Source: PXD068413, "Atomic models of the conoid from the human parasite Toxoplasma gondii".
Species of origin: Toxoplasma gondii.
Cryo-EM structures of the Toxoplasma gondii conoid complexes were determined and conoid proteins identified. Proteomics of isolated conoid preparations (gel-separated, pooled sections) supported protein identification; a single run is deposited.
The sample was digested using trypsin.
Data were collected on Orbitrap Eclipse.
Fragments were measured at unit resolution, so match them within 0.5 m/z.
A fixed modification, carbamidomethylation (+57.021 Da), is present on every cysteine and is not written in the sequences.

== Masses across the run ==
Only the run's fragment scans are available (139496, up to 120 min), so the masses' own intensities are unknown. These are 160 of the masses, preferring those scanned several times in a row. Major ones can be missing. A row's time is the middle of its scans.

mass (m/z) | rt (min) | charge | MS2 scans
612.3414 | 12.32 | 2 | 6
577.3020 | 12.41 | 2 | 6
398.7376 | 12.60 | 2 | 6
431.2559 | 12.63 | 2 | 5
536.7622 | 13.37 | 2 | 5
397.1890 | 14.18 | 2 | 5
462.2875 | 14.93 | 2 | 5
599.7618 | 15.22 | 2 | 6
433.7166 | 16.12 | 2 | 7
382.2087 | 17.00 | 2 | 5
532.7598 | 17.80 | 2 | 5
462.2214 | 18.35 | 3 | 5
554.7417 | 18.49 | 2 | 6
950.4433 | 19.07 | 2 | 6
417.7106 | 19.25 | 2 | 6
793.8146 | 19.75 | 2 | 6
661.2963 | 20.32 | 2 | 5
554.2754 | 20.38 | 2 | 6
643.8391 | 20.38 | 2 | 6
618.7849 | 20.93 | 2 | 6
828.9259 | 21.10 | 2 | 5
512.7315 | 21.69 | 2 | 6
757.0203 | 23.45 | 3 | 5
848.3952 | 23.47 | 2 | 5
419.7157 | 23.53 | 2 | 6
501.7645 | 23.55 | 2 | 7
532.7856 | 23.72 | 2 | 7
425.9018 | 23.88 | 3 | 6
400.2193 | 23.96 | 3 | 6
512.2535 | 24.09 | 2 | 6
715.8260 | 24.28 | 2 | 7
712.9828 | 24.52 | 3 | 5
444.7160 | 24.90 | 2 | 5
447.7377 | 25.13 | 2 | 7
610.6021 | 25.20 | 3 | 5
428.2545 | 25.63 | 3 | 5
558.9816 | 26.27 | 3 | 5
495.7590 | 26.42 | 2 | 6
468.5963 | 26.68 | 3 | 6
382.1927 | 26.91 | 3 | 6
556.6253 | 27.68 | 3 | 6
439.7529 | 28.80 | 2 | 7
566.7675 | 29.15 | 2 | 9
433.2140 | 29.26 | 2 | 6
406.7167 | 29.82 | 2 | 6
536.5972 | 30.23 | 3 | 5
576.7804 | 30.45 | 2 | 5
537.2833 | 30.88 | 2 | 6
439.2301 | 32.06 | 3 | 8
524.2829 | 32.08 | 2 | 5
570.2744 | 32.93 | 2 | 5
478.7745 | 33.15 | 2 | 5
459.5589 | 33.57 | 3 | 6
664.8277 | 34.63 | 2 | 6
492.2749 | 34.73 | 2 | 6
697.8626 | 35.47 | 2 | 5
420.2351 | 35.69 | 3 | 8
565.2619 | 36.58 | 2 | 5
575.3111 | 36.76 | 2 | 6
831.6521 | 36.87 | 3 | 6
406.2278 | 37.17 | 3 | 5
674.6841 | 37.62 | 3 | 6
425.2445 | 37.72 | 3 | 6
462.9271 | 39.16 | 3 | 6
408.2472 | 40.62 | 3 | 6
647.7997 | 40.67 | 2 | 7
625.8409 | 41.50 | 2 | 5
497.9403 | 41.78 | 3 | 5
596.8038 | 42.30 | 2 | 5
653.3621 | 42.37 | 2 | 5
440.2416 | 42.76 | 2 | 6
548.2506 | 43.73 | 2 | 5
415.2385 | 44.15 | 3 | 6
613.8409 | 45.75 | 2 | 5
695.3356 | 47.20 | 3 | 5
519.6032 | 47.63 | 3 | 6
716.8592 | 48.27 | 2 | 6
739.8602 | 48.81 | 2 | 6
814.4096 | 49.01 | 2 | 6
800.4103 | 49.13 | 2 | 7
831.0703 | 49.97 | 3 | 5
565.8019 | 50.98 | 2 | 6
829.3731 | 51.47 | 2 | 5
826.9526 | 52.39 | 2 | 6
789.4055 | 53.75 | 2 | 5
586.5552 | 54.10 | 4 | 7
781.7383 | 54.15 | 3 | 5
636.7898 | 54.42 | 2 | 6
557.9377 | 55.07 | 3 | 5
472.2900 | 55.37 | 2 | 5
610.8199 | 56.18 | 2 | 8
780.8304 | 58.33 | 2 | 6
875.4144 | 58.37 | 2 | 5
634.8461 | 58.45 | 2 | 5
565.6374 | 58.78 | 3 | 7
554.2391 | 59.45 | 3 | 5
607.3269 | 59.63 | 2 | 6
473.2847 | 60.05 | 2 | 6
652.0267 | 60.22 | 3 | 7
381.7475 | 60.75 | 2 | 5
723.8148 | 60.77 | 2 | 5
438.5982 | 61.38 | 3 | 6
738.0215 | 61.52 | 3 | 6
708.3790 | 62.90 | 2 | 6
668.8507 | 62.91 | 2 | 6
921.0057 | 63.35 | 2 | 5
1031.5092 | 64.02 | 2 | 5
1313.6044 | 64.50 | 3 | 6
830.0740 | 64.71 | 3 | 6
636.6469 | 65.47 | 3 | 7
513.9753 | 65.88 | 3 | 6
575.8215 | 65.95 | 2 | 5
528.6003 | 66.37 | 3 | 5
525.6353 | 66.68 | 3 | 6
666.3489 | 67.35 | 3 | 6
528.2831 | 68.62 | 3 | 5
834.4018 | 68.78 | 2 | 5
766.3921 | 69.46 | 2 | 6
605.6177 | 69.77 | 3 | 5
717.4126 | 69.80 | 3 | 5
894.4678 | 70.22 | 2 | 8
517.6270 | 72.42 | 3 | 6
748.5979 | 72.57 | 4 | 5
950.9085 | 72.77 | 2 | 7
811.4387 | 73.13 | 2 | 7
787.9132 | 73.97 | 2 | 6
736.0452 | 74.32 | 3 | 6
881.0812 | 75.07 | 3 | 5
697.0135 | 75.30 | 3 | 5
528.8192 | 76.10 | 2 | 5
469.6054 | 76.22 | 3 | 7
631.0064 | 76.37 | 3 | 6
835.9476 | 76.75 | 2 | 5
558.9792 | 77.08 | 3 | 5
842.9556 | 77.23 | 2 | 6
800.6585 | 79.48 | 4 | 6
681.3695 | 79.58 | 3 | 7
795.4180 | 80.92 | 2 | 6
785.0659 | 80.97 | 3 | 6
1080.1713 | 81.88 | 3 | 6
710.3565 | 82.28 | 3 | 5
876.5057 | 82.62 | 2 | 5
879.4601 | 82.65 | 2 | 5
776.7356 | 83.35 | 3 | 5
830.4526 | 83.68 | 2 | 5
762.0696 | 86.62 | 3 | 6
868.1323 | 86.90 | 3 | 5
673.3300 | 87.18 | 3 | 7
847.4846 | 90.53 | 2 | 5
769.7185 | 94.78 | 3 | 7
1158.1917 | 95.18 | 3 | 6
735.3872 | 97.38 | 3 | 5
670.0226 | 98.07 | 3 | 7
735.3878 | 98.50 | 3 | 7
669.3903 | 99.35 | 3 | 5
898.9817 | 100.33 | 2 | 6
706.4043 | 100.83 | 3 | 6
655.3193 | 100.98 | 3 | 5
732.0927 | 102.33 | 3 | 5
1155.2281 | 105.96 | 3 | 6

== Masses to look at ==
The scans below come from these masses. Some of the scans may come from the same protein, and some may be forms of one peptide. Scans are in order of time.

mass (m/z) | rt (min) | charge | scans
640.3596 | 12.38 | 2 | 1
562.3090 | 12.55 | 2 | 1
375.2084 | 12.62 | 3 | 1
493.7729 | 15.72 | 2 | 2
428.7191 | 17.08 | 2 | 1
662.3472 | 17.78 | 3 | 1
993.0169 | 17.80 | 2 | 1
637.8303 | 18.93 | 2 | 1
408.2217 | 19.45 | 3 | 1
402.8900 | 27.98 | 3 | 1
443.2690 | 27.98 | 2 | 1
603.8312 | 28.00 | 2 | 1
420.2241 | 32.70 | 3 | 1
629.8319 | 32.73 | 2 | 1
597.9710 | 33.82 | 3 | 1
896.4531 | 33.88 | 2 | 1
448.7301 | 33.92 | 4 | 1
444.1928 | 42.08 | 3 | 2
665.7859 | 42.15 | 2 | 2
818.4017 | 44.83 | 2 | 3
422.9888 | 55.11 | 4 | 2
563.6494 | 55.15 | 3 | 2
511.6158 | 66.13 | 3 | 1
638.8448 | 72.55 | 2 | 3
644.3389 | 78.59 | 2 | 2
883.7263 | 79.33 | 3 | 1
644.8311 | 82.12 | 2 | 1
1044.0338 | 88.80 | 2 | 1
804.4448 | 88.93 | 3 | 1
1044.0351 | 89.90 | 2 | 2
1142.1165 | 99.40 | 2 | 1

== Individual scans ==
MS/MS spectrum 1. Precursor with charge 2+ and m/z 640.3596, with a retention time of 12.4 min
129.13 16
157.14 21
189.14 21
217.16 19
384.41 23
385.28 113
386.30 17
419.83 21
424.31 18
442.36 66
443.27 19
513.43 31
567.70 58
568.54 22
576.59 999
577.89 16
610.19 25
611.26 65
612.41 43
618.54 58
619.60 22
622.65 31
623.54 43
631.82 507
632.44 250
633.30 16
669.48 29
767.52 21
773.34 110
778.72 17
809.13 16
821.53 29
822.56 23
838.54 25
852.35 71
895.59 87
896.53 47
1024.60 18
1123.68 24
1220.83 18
What each peak is: 384.41 b6++, 385.28 b3, 386.30 b3 isotope, 419.83 b7++, 424.31 y4-H2O, 442.36 y4, 443.27 y4 isotope, 513.43 y5, 611.26 b5, 631.82 prec-H2O++, 669.48 y6, 767.52 b6, 821.53 b7-NH3, 838.54 b7, 895.59 y8, 896.53 y8 isotope, 1024.60 y9, 1123.68 y10
Best candidate: RVEPERAPPTK
Posterior probability: 99%
Protein: Myosin-B/C (O00936)

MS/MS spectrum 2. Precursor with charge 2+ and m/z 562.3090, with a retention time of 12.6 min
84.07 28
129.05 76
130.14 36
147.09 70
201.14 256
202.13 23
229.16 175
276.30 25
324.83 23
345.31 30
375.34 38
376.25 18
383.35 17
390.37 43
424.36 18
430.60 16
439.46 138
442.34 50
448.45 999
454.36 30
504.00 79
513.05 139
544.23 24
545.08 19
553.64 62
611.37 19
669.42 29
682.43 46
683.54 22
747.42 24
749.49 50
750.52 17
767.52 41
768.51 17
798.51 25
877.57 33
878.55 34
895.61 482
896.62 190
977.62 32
Relative to scan 1, the neutral mass is about 156.10 Da lighter. Recurring here: that scan's y4, y6 and y8. Moved by the same mass: scan 1's b3 to 229.16 (b2 here), b6 to 611.37 (b5 here), b7 to 682.43 (b6 here).
What each peak is: 147.09 y1, 201.14 a2, 229.16 b2, 345.31 y3, 424.36 y4-H2O, 439.46 y8-H2O++, 442.34 y4, 448.45 y8++, 513.05 y9++, 611.37 b5, 669.42 y6, 682.43 b6, 683.54 b6 isotope, 798.51 y7, 877.57 y8-H2O, 878.55 y8-NH3, 895.61 y8, 896.62 y8 isotope, 977.62 b9
Best candidate: VEPERAPPTK
Posterior probability: 99%
Protein: Myosin-B/C (O00936)

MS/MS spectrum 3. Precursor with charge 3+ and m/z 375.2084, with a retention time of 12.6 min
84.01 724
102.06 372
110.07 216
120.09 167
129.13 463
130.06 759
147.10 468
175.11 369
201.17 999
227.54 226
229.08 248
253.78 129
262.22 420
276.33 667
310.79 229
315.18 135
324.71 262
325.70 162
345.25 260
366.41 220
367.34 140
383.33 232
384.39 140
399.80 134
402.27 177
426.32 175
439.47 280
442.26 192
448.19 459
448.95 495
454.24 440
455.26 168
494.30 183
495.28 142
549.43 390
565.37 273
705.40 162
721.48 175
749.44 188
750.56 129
The same neutral mass as scan 2, in a different charge state and at about the same time. The peaks in common include scan 2's b2, y1, y3, y4 and y8++.
What each peak is: 129.13 y1-H2O, 147.10 y1, 201.17 a2, 229.08 b2, 345.25 y3, 399.80 y7++, 442.26 y4, 448.19 y8++
Best candidate: VEPERAPPTK
Posterior probability: 99%
Protein: Myosin-B/C (O00936)

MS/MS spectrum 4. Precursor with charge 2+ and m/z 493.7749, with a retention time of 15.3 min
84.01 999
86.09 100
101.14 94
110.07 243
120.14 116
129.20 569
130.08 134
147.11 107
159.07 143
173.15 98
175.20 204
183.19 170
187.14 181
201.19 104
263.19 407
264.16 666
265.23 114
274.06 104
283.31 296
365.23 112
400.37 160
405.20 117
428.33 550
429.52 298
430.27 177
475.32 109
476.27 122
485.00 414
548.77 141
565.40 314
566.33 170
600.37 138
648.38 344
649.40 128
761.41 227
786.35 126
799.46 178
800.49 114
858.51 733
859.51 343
What each peak is: 86.09 immonium L/I, 101.14 a1, 129.20 y1-H2O, 147.11 y1, 159.07 immonium W, 405.20 y4, 485.00 prec-H2O++, 565.40 b5-NH3, 648.38 y6, 649.40 y6 isotope, 761.41 y7, 858.51 y8, 859.51 y8 isotope
Best candidate: KPLGWNGSK
Posterior probability: 99%
Protein: Myosin-B/C (O00936)

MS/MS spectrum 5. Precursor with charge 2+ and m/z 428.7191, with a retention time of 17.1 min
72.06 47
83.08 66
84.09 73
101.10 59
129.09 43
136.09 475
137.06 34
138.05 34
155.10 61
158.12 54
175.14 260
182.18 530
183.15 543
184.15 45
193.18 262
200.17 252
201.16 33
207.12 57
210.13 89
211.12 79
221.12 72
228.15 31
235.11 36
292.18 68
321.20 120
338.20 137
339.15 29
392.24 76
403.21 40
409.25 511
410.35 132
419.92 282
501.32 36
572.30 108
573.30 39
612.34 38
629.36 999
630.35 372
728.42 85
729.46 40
What each peak is: 72.06 immonium V, 101.10 a1, 136.09 immonium Y, 158.12 y1-NH3, 175.14 y1, 200.17 a2, 210.13 b2-H2O, 228.15 b2, 321.20 y2-NH3, 338.20 y2, 392.24 y3-NH3, 409.25 y3, 410.35 y3 isotope, 419.92 prec-H2O++, 501.32 b5-H2O, 572.30 y4, 573.30 y4 isotope, 612.34 y5-NH3, 629.36 y5, 630.35 y5 isotope, 728.42 y6, 729.46 y6 isotope
Best candidate: QVGYAYR
Posterior probability: 99%
Protein: Myosin-B/C (O00936)

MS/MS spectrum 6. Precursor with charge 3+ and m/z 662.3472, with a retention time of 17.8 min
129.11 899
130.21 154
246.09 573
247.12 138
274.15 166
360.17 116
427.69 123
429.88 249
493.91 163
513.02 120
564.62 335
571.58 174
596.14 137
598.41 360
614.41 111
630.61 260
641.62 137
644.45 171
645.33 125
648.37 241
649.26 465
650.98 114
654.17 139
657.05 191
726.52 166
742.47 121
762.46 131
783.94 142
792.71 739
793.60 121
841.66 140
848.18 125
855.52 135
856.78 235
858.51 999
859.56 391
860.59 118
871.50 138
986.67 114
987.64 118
What each peak is: 129.11 y1-H2O, 246.09 a2, 274.15 b2, 429.88 y8++, 493.91 y9++, 564.62 b9++, 571.58 y15+++, 648.37 y6, 742.47 b6, 792.71 y14++, 848.18 b14++, 856.78 y15++, 858.51 y8, 859.56 y8 isotope, 871.50 b7, 986.67 y9
Best candidate: CLKPNEEKKPLGWNGSK
Posterior probability: 99%
Protein: Myosin-B/C (O00936)

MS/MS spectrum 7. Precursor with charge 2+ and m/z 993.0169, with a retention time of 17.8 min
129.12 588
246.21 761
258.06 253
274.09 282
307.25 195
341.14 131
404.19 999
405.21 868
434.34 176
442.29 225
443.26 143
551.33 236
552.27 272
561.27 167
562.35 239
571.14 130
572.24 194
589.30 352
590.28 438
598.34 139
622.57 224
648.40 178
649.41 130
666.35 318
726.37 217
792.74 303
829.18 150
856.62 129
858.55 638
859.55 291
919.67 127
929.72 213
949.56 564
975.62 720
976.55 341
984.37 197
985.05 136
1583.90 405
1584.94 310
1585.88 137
The same neutral mass as scan 6, in a different charge state and at about the same time. Shared peaks include that scan's b2, y6, y8, y14++ and y15++.
What each peak is: 129.12 y1-H2O, 246.21 a2, 274.09 b2, 622.57 y11++, 648.40 y6, 792.74 y14++, 856.62 y15++, 858.55 y8, 859.55 y8 isotope, 984.37 prec-H2O++, 1583.90 y14, 1584.94 y14 isotope
Best candidate: CLKPNEEKKPLGWNGSK
Posterior probability: 90%
Protein: Myosin-B/C (O00936)

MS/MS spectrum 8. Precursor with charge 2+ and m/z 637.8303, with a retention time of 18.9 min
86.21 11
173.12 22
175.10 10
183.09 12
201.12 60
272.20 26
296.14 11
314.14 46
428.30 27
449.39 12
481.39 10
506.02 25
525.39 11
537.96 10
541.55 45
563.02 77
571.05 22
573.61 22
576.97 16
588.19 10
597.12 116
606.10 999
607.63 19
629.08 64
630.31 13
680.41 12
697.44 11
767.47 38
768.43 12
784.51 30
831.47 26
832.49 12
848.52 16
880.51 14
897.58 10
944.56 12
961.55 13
What each peak is: 173.12 a2, 175.10 y1, 201.12 b2, 272.20 y2, 314.14 b3, 428.30 y3, 573.61 y10++, 629.08 prec-H2O++, 831.47 y7-NH3, 832.49 y7-NH3 isotope
Best candidate: EALLSGM[Oxidation]ERPR
Posterior probability: 99%
Protein: Myosin-B/C (O00936)

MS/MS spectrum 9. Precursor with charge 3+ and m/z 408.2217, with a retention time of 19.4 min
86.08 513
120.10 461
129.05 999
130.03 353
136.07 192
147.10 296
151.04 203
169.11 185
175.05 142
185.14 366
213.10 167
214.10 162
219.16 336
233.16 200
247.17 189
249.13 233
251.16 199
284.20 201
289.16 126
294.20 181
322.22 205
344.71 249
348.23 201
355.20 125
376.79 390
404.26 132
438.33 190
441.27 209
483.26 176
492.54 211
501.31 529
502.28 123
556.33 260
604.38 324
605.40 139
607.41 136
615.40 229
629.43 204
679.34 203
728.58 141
What each peak is: 120.10 immonium F, 129.05 y1-H2O, 147.10 y1, 249.13 b2, 251.16 y5++, 289.16 y3, 348.23 b3, 404.26 y4, 438.33 y8++, 483.26 y5-H2O, 501.31 y5, 502.28 y5 isotope, 629.43 y6, 728.58 y7
Best candidate: TM[Oxidation]VFVKPDAAK
Posterior probability: 99%
Protein: Myosin-B/C (O00936)

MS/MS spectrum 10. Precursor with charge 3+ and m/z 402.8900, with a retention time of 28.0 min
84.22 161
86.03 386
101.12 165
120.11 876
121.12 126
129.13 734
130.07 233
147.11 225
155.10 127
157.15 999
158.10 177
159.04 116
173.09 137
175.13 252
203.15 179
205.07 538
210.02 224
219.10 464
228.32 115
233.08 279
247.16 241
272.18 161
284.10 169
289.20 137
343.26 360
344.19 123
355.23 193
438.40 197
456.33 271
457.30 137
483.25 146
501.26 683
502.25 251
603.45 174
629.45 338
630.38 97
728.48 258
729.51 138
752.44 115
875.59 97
Against scan 9, the neutral mass is about 16.00 Da lighter. Recurring here: scan 9's y1, y3, y5, y6, y7 and y8++. Shifted by that mass: scan 9's b2 to 233.08.
What each peak is: 120.11 immonium F, 129.13 y1-H2O, 147.11 y1, 205.07 a2, 233.08 b2, 272.18 y3-NH3, 289.20 y3, 438.40 y8++, 483.25 y5-H2O, 501.26 y5, 502.25 y5 isotope, 629.45 y6, 630.38 y6 isotope, 728.48 y7, 729.51 y7 isotope, 875.59 y8
Best candidate: TMVFVKPDAAK
Posterior probability: 99%
Protein: Myosin-B/C (O00936)

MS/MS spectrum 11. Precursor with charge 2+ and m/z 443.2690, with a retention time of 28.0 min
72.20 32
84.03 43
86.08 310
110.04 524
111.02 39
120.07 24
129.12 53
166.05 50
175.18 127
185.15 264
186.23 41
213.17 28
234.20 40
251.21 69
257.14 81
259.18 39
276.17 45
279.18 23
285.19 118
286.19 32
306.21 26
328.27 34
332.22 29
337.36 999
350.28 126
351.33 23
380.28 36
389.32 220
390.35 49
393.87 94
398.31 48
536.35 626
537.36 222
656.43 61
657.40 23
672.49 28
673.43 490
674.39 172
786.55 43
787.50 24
What each peak is: 86.08 immonium L/I, 110.04 immonium H, 120.07 immonium F, 175.18 y1, 185.15 a2, 213.17 b2, 259.18 y2-NH3, 276.17 y2, 332.22 b3-H2O, 337.36 y5++, 350.28 b3, 351.33 b3 isotope, 389.32 y3, 390.35 y3 isotope, 393.87 y6++, 536.35 y4, 537.36 y4 isotope, 656.43 y5-NH3, 657.40 y5-NH3 isotope, 673.43 y5, 674.39 y5 isotope, 786.55 y6, 787.50 y6 isotope
Best candidate: VIHFLTR
Posterior probability: 99%
Protein: Myosin-B/C (O00936)

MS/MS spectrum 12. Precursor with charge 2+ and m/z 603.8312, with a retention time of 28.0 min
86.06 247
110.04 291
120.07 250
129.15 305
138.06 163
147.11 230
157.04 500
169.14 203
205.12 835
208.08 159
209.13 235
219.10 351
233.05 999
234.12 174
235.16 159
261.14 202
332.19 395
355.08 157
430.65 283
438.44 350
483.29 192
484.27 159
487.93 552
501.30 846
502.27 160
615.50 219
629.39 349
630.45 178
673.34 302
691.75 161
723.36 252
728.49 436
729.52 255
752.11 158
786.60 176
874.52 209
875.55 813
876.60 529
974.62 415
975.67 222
Same neutral mass as scan 10, in a different charge state and at about the same time. Shared peaks include scan 10's b2, y1, y5, y6, y7, y8 and y8++.
What each peak is: 120.07 immonium F, 129.15 y1-H2O, 147.11 y1, 205.12 a2, 233.05 b2, 332.19 b3, 438.44 y8++, 483.29 y5-H2O, 487.93 y9++, 501.30 y5, 502.27 y5 isotope, 629.39 y6, 630.45 y6 isotope, 728.49 y7, 729.52 y7 isotope, 875.55 y8, 876.60 y8 isotope, 974.62 y9, 975.67 y9 isotope
Best candidate: TMVFVKPDAAK
Posterior probability: 99%
Protein: Myosin-B/C (O00936)

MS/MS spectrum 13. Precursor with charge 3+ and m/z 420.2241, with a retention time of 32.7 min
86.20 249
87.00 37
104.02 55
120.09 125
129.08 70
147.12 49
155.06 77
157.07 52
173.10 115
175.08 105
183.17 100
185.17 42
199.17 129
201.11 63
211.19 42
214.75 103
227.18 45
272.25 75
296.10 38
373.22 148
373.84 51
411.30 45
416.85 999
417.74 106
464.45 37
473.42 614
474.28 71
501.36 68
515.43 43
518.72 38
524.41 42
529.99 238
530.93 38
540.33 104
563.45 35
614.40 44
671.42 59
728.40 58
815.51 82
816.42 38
Compared with scan 8, the neutral mass is about 16.00 Da lighter. The peaks in common include that scan's b2, y1 and y2.
What each peak is: 86.20 immonium L/I, 104.02 immonium M, 157.07 y1-H2O, 173.10 a2, 175.08 y1, 183.17 b2-H2O, 201.11 b2, 214.75 y3++, 272.25 y2, 296.10 b3-H2O, 373.22 y6++, 411.30 y3-NH3, 416.85 y7++, 473.42 y8++, 529.99 y9++, 540.33 y4-NH3, 728.40 y6-NH3
Best candidate: EALLSGMERPR
Posterior probability: 99%
Protein: Myosin-B/C (O00936)

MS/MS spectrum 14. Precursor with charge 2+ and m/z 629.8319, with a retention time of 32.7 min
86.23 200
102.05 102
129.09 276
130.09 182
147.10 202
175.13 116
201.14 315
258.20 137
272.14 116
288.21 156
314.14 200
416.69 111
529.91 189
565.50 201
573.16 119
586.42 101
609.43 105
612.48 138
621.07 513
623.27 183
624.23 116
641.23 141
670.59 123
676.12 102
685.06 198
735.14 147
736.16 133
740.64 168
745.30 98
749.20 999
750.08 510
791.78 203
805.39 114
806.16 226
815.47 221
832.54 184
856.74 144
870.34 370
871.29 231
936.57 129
The same neutral mass as scan 13, at another charge and at about the same time. The peaks in common include that scan's b2, y1, y2, y7++ and y9++.
What each peak is: 86.23 immonium L/I, 102.05 a1, 175.13 y1, 201.14 b2, 272.14 y2, 314.14 b3, 416.69 y7++, 529.91 y9++, 565.50 y10++, 621.07 prec-H2O++, 745.30 y6, 815.47 y7-NH3, 832.54 y7
Best candidate: EALLSGMERPR
Posterior probability: 99%
Protein: Myosin-B/C (O00936)

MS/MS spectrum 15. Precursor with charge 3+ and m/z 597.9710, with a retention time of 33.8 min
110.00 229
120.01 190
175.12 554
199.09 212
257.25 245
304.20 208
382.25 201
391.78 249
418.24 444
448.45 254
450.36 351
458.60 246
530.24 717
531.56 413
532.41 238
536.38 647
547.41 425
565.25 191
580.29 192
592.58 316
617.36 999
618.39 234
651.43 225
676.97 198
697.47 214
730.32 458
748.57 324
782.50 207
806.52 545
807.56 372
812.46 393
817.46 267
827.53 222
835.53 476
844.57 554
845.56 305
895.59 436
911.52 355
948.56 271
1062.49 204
What each peak is: 110.00 immonium H, 175.12 y1, 304.20 y2, 418.24 b7++, 530.24 y4, 536.38 b4, 580.29 y10++, 617.36 y5, 618.39 y5 isotope, 730.32 y6, 748.57 b6, 817.46 b7-H2O, 827.53 y7-NH3, 835.53 b7, 844.57 y7, 845.56 y7 isotope, 948.56 b8, 1062.49 b9
Best candidate: RHLEPDSINISPEER
Posterior probability: 99%
Protein: Myosin-B/C (O00936)

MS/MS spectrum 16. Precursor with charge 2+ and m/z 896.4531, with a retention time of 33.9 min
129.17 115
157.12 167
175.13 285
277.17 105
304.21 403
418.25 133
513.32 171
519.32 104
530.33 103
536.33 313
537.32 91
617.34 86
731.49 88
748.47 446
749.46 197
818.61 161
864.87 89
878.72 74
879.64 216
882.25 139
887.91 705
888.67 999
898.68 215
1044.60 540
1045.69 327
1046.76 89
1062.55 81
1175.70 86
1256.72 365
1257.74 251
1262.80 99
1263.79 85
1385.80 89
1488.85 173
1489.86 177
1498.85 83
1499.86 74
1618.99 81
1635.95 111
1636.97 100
Same neutral mass as scan 15, at another charge and at about the same time. The peaks in common include scan 15's b4, b6, b7++, b9, y1, y2, y4 and y5.
What each peak is: 129.17 a1, 157.12 y1-H2O, 175.13 y1, 277.17 b2-NH3, 304.21 y2, 418.25 b7++, 513.32 y4-NH3, 519.32 b4-NH3, 530.33 y4, 536.33 b4, 537.32 b4 isotope, 617.34 y5, 731.49 b6-NH3, 748.47 b6, 749.46 b6 isotope, 818.61 y14++, 887.91 prec-H2O++, 1044.60 y9, 1045.69 y9 isotope, 1062.55 b9, 1175.70 b10, 1256.72 y11, 1257.74 y11 isotope, 1262.80 b11, 1263.79 b11 isotope, 1385.80 y12, 1488.85 b13, 1489.86 b13 isotope, 1498.85 y13, 1499.86 y13 isotope, 1635.95 y14, 1636.97 y14 isotope
Best candidate: RHLEPDSINISPEER
Posterior probability: 99%
Protein: Myosin-B/C (O00936)

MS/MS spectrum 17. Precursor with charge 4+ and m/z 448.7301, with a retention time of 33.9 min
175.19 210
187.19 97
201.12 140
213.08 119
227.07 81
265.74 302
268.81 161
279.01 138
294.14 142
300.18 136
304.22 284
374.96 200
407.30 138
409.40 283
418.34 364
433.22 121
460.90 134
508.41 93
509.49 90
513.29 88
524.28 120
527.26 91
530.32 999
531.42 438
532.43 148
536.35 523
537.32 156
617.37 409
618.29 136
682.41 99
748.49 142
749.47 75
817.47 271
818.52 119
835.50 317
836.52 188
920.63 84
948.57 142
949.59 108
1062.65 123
The same neutral mass as scan 15, at another charge and at about the same time. The peaks in common include that scan's b7, b7++, b8, b9, y1, y2, y4 and y5.
What each peak is: 175.19 y1, 265.74 y4++, 268.81 b4++, 294.14 b2, 304.22 y2, 374.96 b6++, 407.30 b3, 409.40 b7-H2O++, 418.34 b7++, 433.22 y3, 513.29 y4-NH3, 530.32 y4, 531.42 y4 isotope, 536.35 b4, 537.32 b4 isotope, 617.37 y5, 618.29 y5 isotope, 748.49 b6, 749.47 b6 isotope, 817.47 b7-H2O, 835.50 b7, 836.52 b7 isotope, 948.57 b8, 949.59 b8 isotope, 1062.65 b9
Best candidate: RHLEPDSINISPEER
Posterior probability: 99%
Protein: Myosin-B/C (O00936)

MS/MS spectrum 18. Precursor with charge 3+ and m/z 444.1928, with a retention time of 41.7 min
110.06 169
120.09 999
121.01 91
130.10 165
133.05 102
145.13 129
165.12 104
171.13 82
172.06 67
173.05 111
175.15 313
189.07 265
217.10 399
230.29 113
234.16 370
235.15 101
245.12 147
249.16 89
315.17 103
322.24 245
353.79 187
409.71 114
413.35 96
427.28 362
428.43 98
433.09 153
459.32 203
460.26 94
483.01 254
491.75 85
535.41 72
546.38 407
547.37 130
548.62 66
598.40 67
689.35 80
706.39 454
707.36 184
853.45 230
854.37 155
What each peak is: 110.06 immonium H, 120.09 immonium F, 175.15 y1, 230.29 y3++ or y5-H2O+++, 234.16 a2, 245.12 b2-NH3, 322.24 y2, 353.79 y5++, 427.28 y6++, 459.32 y3, 491.75 y7++, 535.41 y8++, 546.38 y4, 547.37 y4 isotope, 689.35 y5-NH3, 706.39 y5, 707.36 y5 isotope, 853.45 y6, 854.37 y6 isotope
Best candidate: NFSEFCSHFR
Posterior probability: 99%
Protein: Myosin-B/C (O00936)

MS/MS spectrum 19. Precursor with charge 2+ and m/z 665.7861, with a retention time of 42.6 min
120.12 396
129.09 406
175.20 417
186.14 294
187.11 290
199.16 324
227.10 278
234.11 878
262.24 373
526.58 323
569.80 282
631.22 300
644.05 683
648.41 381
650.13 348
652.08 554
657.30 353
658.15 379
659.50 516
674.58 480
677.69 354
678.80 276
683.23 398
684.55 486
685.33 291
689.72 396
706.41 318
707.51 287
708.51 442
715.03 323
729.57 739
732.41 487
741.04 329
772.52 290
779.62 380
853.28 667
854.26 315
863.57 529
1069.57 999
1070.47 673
The same neutral mass as scan 18, in a different charge state. Shared peaks include scan 18's y1, y5 and y6.
What each peak is: 120.12 immonium F, 175.20 y1, 234.11 a2, 262.24 b2, 569.80 b9-H2O++, 706.41 y5, 853.28 y6, 854.26 y6 isotope, 1069.57 y8, 1070.47 y8 isotope
Best candidate: NFSEFCSHFR
Posterior probability: 90%
Protein: Myosin-B/C (O00936)

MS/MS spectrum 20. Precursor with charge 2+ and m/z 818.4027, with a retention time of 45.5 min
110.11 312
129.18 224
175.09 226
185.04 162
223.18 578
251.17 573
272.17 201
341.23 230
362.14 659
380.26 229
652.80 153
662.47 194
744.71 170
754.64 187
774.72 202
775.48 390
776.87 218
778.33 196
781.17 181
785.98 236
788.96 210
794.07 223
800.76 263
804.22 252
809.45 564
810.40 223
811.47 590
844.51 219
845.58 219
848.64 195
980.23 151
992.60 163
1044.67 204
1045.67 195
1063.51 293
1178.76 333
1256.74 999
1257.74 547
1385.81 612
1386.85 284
Compared with scan 15, the neutral mass is about 156.10 Da lighter. Shared peaks include scan 15's y1 and y7. Shifted by that mass: scan 15's b4 to 380.26 (b3 here).
What each peak is: 175.09 y1, 223.18 a2, 251.17 b2, 362.14 b3-H2O, 380.26 b3, 809.45 prec-H2O++, 844.51 y7, 1044.67 y9, 1256.74 y11, 1257.74 y11 isotope, 1385.81 y12, 1386.85 y12 isotope
Best candidate: HLEPDSINISPEER
Posterior probability: 90%
Protein: Myosin-B/C (O00936)

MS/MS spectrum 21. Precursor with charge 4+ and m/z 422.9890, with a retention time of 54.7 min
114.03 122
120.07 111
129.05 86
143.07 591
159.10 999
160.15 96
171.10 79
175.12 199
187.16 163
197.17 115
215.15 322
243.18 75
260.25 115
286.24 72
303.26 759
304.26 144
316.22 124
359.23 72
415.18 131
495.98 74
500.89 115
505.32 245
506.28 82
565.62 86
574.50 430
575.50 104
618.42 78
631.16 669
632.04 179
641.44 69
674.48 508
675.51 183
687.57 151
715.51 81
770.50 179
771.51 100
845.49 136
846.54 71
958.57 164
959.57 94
What each peak is: 120.07 immonium F, 159.10 a2, 175.12 y1, 187.16 b2, 215.15 b4++, 286.24 y2-NH3, 303.26 y2, 316.22 b3, 500.89 y8++, 505.32 y4, 506.28 y4 isotope, 574.50 y9++, 618.42 y5, 631.16 y10++, 687.57 y11++, 715.51 y6, 845.49 b7, 846.54 b7 isotope
Best candidate: SVELLFREPLSDKR
Posterior probability: 99%
Protein: Myosin-B/C (O00936)

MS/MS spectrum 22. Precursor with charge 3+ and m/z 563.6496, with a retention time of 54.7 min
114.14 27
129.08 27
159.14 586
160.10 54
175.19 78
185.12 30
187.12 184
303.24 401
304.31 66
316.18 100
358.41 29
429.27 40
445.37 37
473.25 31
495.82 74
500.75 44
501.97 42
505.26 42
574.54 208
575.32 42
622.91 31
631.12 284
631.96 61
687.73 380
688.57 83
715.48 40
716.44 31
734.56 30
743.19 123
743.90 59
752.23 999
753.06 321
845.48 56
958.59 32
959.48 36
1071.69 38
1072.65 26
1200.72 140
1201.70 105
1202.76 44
The same neutral mass as scan 21, in a different charge state and at about the same time. The peaks in common include that scan's y1, y2, y4, y6, y8++, y9++, y10++ and y11++.
What each peak is: 159.14 a2, 175.19 y1, 187.12 b2, 303.24 y2, 316.18 b3, 358.41 y6++, 429.27 b4, 500.75 y8++, 505.26 y4, 574.54 y9++, 631.12 y10++, 687.73 y11++, 715.48 y6, 743.19 y12-H2O++, 752.23 y12++, 845.48 b7, 1071.69 b9, 1072.65 b9 isotope
Best candidate: SVELLFREPLSDKR
Posterior probability: 99%
Protein: Myosin-B/C (O00936)

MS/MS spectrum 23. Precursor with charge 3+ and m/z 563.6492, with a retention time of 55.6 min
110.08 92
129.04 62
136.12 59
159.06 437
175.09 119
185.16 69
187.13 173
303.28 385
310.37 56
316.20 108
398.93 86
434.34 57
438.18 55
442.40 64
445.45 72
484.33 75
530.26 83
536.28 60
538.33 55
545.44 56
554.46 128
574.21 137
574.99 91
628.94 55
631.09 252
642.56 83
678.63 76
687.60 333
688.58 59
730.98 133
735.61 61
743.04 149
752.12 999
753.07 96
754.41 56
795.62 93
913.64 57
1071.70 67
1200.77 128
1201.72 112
Same neutral mass as scan 21, at another charge. Recurring here: scan 21's b2, b3, y1, y2, y9++, y10++ and y11++.
What each peak is: 159.06 a2, 175.09 y1, 187.13 b2, 303.28 y2, 316.20 b3, 536.28 b9++, 574.21 y9++, 631.09 y10++, 678.63 y11-H2O++, 687.60 y11++, 743.04 y12-H2O++, 752.12 y12++, 1071.70 b9
Best candidate: SVELLFREPLSDKR
Posterior probability: 99%
Protein: Myosin-B/C (O00936)

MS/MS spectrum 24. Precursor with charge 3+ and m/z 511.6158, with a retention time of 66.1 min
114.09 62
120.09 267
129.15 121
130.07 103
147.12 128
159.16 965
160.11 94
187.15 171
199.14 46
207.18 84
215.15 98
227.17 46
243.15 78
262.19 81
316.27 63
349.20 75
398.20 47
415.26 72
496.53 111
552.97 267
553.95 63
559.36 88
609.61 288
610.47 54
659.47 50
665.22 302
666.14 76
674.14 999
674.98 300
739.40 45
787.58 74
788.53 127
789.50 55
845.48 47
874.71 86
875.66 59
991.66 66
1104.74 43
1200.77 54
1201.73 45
Compared with scan 23, the neutral mass is about 156.10 Da lighter. Recurring here: that scan's b2 and b3. Moved by the same mass, divided by the ion's charge: that scan's y2 to 147.12 (y1 here), y9++ to 496.53 (y8++ here), y10++ to 552.97 (y9++ here), y11++ to 609.61 (y10++ here), y12++ to 674.14 (y11++ here).
What each peak is: 120.09 immonium F, 129.15 y1-H2O, 147.12 y1, 159.16 a2, 187.15 b2, 215.15 b4++, 262.19 y2, 316.27 b3, 349.20 y3, 496.53 y8++, 552.97 y9++, 559.36 y5, 609.61 y10++, 674.14 y11++, 845.48 b7, 991.66 y8, 1104.74 y9, 1200.77 y10-NH3, 1201.73 y10-NH3 isotope
Best candidate: SVELLFREPLSDK
Posterior probability: 99%
Protein: Myosin-B/C (O00936)

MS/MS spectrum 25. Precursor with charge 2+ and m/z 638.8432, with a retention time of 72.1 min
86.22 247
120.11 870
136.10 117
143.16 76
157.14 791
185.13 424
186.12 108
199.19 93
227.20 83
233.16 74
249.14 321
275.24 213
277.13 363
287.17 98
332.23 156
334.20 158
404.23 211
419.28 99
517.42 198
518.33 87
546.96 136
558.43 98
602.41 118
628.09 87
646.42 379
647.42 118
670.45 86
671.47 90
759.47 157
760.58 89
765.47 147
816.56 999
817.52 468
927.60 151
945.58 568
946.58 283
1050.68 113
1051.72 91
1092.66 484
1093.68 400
What each peak is: 86.22 immonium L/I, 120.11 immonium F, 157.14 a2, 185.13 b2, 275.24 y3, 332.23 b3, 404.23 y4, 517.42 y5, 518.33 b5, 546.96 y10++, 646.42 y6, 647.42 y6 isotope, 759.47 y7, 760.58 y7 isotope, 816.56 y8, 817.52 y8 isotope, 927.60 y9-H2O, 945.58 y9, 946.58 y9 isotope, 1092.66 y10, 1093.68 y10 isotope
Best candidate: ALFEGIEIEAGK
Posterior probability: 99%
Protein: Myosin-B/C (O00936)

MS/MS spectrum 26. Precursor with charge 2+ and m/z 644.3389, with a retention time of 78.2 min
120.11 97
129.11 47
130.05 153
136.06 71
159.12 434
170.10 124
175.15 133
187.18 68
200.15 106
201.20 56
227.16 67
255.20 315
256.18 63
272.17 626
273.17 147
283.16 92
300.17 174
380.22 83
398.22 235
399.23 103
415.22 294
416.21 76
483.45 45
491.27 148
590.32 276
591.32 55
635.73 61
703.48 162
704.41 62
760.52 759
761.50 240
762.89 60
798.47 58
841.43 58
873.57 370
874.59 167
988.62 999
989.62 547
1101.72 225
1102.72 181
What each peak is: 175.15 y1, 272.17 a2, 283.16 b2-NH3, 300.17 b2, 398.22 b3-NH3, 415.22 b3, 416.21 b3 isotope, 491.27 y4, 590.32 y5, 591.32 y5 isotope, 703.48 y6, 704.41 y6 isotope, 760.52 y7, 761.50 y7 isotope, 873.57 y8, 874.59 y8 isotope, 988.62 y9, 989.62 y9 isotope, 1101.72 y10, 1102.72 y10 isotope
Best candidate: WLDLGLVNSDR
Posterior probability: 99%
Protein: Myosin-B/C (O00936)

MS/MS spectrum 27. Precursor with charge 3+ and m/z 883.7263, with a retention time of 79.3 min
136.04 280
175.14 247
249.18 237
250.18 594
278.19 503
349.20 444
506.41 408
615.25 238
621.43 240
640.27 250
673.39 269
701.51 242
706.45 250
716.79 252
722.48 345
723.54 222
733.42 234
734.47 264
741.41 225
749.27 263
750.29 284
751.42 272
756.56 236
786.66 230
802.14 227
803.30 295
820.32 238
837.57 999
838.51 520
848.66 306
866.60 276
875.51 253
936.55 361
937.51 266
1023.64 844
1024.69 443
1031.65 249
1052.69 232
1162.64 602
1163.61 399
What each peak is: 136.04 immonium Y, 175.14 y1, 250.18 a2, 278.19 b2, 349.20 b3, 506.41 y4, 621.43 y5, 722.48 y6, 733.42 b7-NH3, 750.29 b7, 837.57 y7, 838.51 y7 isotope, 848.66 b16-H2O++, 936.55 y8, 937.51 y8 isotope, 1023.64 y9, 1024.69 y9 isotope
Best candidate: NYAASNEALDVDDTM[Oxidation]SVDTDAFLR
Posterior probability: 90%
Protein: Myosin-B/C (O00936)

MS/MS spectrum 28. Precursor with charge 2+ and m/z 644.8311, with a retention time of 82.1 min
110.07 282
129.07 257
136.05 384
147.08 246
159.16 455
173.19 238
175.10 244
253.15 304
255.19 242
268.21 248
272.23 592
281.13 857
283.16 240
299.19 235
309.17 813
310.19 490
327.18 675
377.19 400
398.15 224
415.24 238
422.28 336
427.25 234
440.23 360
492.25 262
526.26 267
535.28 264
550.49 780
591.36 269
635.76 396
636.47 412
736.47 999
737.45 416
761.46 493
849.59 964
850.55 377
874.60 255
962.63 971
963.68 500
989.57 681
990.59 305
What each peak is: 175.10 y1, 272.23 a2, 283.16 b2-NH3, 377.19 y3, 415.24 b3, 492.25 y4, 591.36 y5, 635.76 prec-H2O++, 761.46 y7, 874.60 y8, 989.57 y9, 990.59 y9 isotope
Best candidate: WLDLGLVN[Deamidated]SDR
Posterior probability: 99%
Protein: Myosin-B/C (O00936)

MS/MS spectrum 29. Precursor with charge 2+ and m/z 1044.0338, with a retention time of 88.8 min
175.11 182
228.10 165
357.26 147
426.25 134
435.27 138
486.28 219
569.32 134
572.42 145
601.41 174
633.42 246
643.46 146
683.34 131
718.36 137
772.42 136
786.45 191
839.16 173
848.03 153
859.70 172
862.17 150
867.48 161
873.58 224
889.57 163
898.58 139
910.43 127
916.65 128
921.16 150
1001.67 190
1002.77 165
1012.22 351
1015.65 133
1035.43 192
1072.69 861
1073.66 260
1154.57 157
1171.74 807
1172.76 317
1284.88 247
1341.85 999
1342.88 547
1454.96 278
What each peak is: 175.11 y1, 228.10 b2, 357.26 b3, 435.27 y3, 486.28 b4, 572.42 y4, 633.42 b5, 643.46 y5, 772.42 y6, 786.45 b7-NH3, 873.58 y7, 898.58 b8-H2O, 916.65 b8, 1001.67 y8, 1015.65 b9, 1035.43 prec-H2O++, 1072.69 y9, 1073.66 y9 isotope, 1171.74 y10, 1172.76 y10 isotope, 1284.88 y11, 1341.85 y12, 1342.88 y12 isotope, 1454.96 y13
Best candidate: NLEEM[Oxidation]IGIVAQTEAHFIR
Posterior probability: 99%
Protein: Myosin-B/C (O00936)

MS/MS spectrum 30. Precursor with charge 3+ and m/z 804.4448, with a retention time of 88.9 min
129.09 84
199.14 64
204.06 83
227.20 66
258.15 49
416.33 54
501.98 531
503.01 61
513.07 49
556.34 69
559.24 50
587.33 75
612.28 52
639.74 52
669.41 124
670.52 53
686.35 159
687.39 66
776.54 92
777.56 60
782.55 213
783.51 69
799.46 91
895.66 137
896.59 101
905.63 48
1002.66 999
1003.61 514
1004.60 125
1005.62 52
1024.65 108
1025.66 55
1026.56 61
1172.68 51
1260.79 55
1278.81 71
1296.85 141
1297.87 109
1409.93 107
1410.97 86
What each peak is: 129.09 y1-H2O, 204.06 y2, 258.15 b2, 416.33 y4, 501.98 y9++, 513.07 b9++, 556.34 b5, 669.41 b6, 670.52 b6 isotope, 776.54 y7, 782.55 b7, 783.51 b7 isotope, 895.66 b8, 896.59 b8 isotope, 1002.66 y9, 1003.61 y9 isotope, 1024.65 b9, 1025.66 b9 isotope, 1172.68 y11, 1278.81 b12-H2O, 1296.85 b12, 1297.87 b12 isotope, 1409.93 b13, 1410.97 b13 isotope
Best candidate: KEVAQLLLEQSGIPESSWVIGK
Posterior probability: 99%
Protein: Myosin-B/C (O00936)

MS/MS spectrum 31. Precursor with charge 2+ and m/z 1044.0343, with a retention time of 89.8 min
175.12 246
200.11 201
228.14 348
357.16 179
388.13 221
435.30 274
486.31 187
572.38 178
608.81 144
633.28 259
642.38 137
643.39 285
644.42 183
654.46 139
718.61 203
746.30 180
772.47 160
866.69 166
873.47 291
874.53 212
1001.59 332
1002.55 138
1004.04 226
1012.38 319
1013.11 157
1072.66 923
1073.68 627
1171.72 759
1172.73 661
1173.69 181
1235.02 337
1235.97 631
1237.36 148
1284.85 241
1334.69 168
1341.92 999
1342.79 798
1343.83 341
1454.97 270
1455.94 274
The same precursor as scan 29. Shared peaks include that scan's y6, y7, y8, y9, y10, y11, y12 and y13.
What each peak is: 175.12 y1, 200.11 a2, 228.14 b2, 357.16 b3, 435.30 y3, 486.31 b4, 572.38 y4, 633.28 b5, 643.39 y5, 746.30 b6, 772.47 y6, 873.47 y7, 1001.59 y8, 1002.55 y8 isotope, 1072.66 y9, 1073.68 y9 isotope, 1171.72 y10, 1172.73 y10 isotope, 1284.85 y11, 1341.92 y12, 1342.79 y12 isotope, 1454.97 y13, 1455.94 y13 isotope
Best candidate: NLEEM[Oxidation]IGIVAQTEAHFIR
Posterior probability: 99%
Protein: Myosin-B/C (O00936)

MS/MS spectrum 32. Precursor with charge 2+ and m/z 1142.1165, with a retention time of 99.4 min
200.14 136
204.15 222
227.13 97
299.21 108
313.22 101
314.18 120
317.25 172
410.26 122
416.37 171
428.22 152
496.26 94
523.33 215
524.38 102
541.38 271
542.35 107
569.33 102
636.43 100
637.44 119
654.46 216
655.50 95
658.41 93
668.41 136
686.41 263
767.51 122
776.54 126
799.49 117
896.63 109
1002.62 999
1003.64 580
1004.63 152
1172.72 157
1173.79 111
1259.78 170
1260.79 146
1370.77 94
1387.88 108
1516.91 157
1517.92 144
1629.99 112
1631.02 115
Relative to scan 30, this peptide measures about 128.09 Da lighter. The peaks in common include scan 30's y2, y4, y7, y9 and y11. Moved by the same mass: that scan's b5 to 428.22 (b4 here), b6 to 541.38 (b5 here), b7 to 654.46 (b6 here), b8 to 767.51 (b7 here), b9 to 896.63 (b8 here).
What each peak is: 204.15 y2, 299.21 y3-H2O, 317.25 y3, 410.26 b4-H2O, 416.37 y4, 428.22 b4, 523.33 b5-H2O, 541.38 b5, 542.35 b5 isotope, 636.43 b6-H2O, 637.44 b6-NH3, 654.46 b6, 655.50 b6 isotope, 767.51 b7, 776.54 y7, 896.63 b8, 1002.62 y9, 1003.64 y9 isotope, 1172.72 y11, 1173.79 y11 isotope, 1259.78 y12, 1260.79 y12 isotope, 1370.77 y13-NH3, 1387.88 y13, 1516.91 y14, 1517.92 y14 isotope, 1629.99 y15, 1631.02 y15 isotope
Best candidate: EVAQLLLEQSGIPESSWVIGK
Posterior probability: 99%
Protein: Myosin-B/C (O00936)

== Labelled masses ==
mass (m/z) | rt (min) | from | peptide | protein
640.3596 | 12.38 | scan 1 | RVEPERAPPTK | Myosin-B/C (O00936)
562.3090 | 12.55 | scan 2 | VEPERAPPTK | Myosin-B/C (O00936)
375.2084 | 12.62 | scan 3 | VEPERAPPTK | Myosin-B/C (O00936)
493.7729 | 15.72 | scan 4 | KPLGWNGSK | Myosin-B/C (O00936)
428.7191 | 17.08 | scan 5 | QVGYAYR | Myosin-B/C (O00936)
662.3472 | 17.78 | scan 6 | CLKPNEEKKPLGWNGSK | Myosin-B/C (O00936)
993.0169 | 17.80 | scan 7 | CLKPNEEKKPLGWNGSK | Myosin-B/C (O00936)
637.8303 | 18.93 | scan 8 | EALLSGM[Oxidation]ERPR | Myosin-B/C (O00936)
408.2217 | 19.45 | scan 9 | TM[Oxidation]VFVKPDAAK | Myosin-B/C (O00936)
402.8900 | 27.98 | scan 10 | TMVFVKPDAAK | Myosin-B/C (O00936)
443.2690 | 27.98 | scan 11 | VIHFLTR | Myosin-B/C (O00936)
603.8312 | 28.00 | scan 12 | TMVFVKPDAAK | Myosin-B/C (O00936)
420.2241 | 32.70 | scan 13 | EALLSGMERPR | Myosin-B/C (O00936)
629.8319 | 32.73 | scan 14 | EALLSGMERPR | Myosin-B/C (O00936)
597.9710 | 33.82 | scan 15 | RHLEPDSINISPEER | Myosin-B/C (O00936)
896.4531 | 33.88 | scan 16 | RHLEPDSINISPEER | Myosin-B/C (O00936)
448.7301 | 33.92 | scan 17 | RHLEPDSINISPEER | Myosin-B/C (O00936)
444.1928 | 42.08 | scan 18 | NFSEFCSHFR | Myosin-B/C (O00936)
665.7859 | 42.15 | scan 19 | NFSEFCSHFR | Myosin-B/C (O00936)
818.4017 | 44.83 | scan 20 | HLEPDSINISPEER | Myosin-B/C (O00936)
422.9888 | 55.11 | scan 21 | SVELLFREPLSDKR | Myosin-B/C (O00936)
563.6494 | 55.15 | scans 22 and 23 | SVELLFREPLSDKR | Myosin-B/C (O00936)
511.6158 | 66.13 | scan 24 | SVELLFREPLSDK | Myosin-B/C (O00936)
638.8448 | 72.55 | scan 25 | ALFEGIEIEAGK | Myosin-B/C (O00936)
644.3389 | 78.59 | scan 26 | WLDLGLVNSDR | Myosin-B/C (O00936)
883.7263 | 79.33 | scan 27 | NYAASNEALDVDDTM[Oxidation]SVDTDAFLR | Myosin-B/C (O00936)
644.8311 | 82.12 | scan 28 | WLDLGLVN[Deamidated]SDR | Myosin-B/C (O00936)
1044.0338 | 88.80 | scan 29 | NLEEM[Oxidation]IGIVAQTEAHFIR | Myosin-B/C (O00936)
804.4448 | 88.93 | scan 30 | KEVAQLLLEQSGIPESSWVIGK | Myosin-B/C (O00936)
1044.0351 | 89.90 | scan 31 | NLEEM[Oxidation]IGIVAQTEAHFIR | Myosin-B/C (O00936)
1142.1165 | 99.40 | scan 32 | EVAQLLLEQSGIPESSWVIGK | Myosin-B/C (O00936)

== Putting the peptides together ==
- Scans 1, 2, 3, 4, 5, 6, 7, 8, 9, 10, 11, 12, 13, 14, 15, 16, 17, 18, 19, 20, 21, 22, 23, 24, 25, 26, 27, 28, 29, 30, 31 and 32: 19 peptides of Myosin-B/C (O00936). These scans cover residues 633-644, 658-692, 710-716, 718-738, 741-773, 809-815, 822-847, 856-866, 884-907 and 946-959 of its 1171 residues.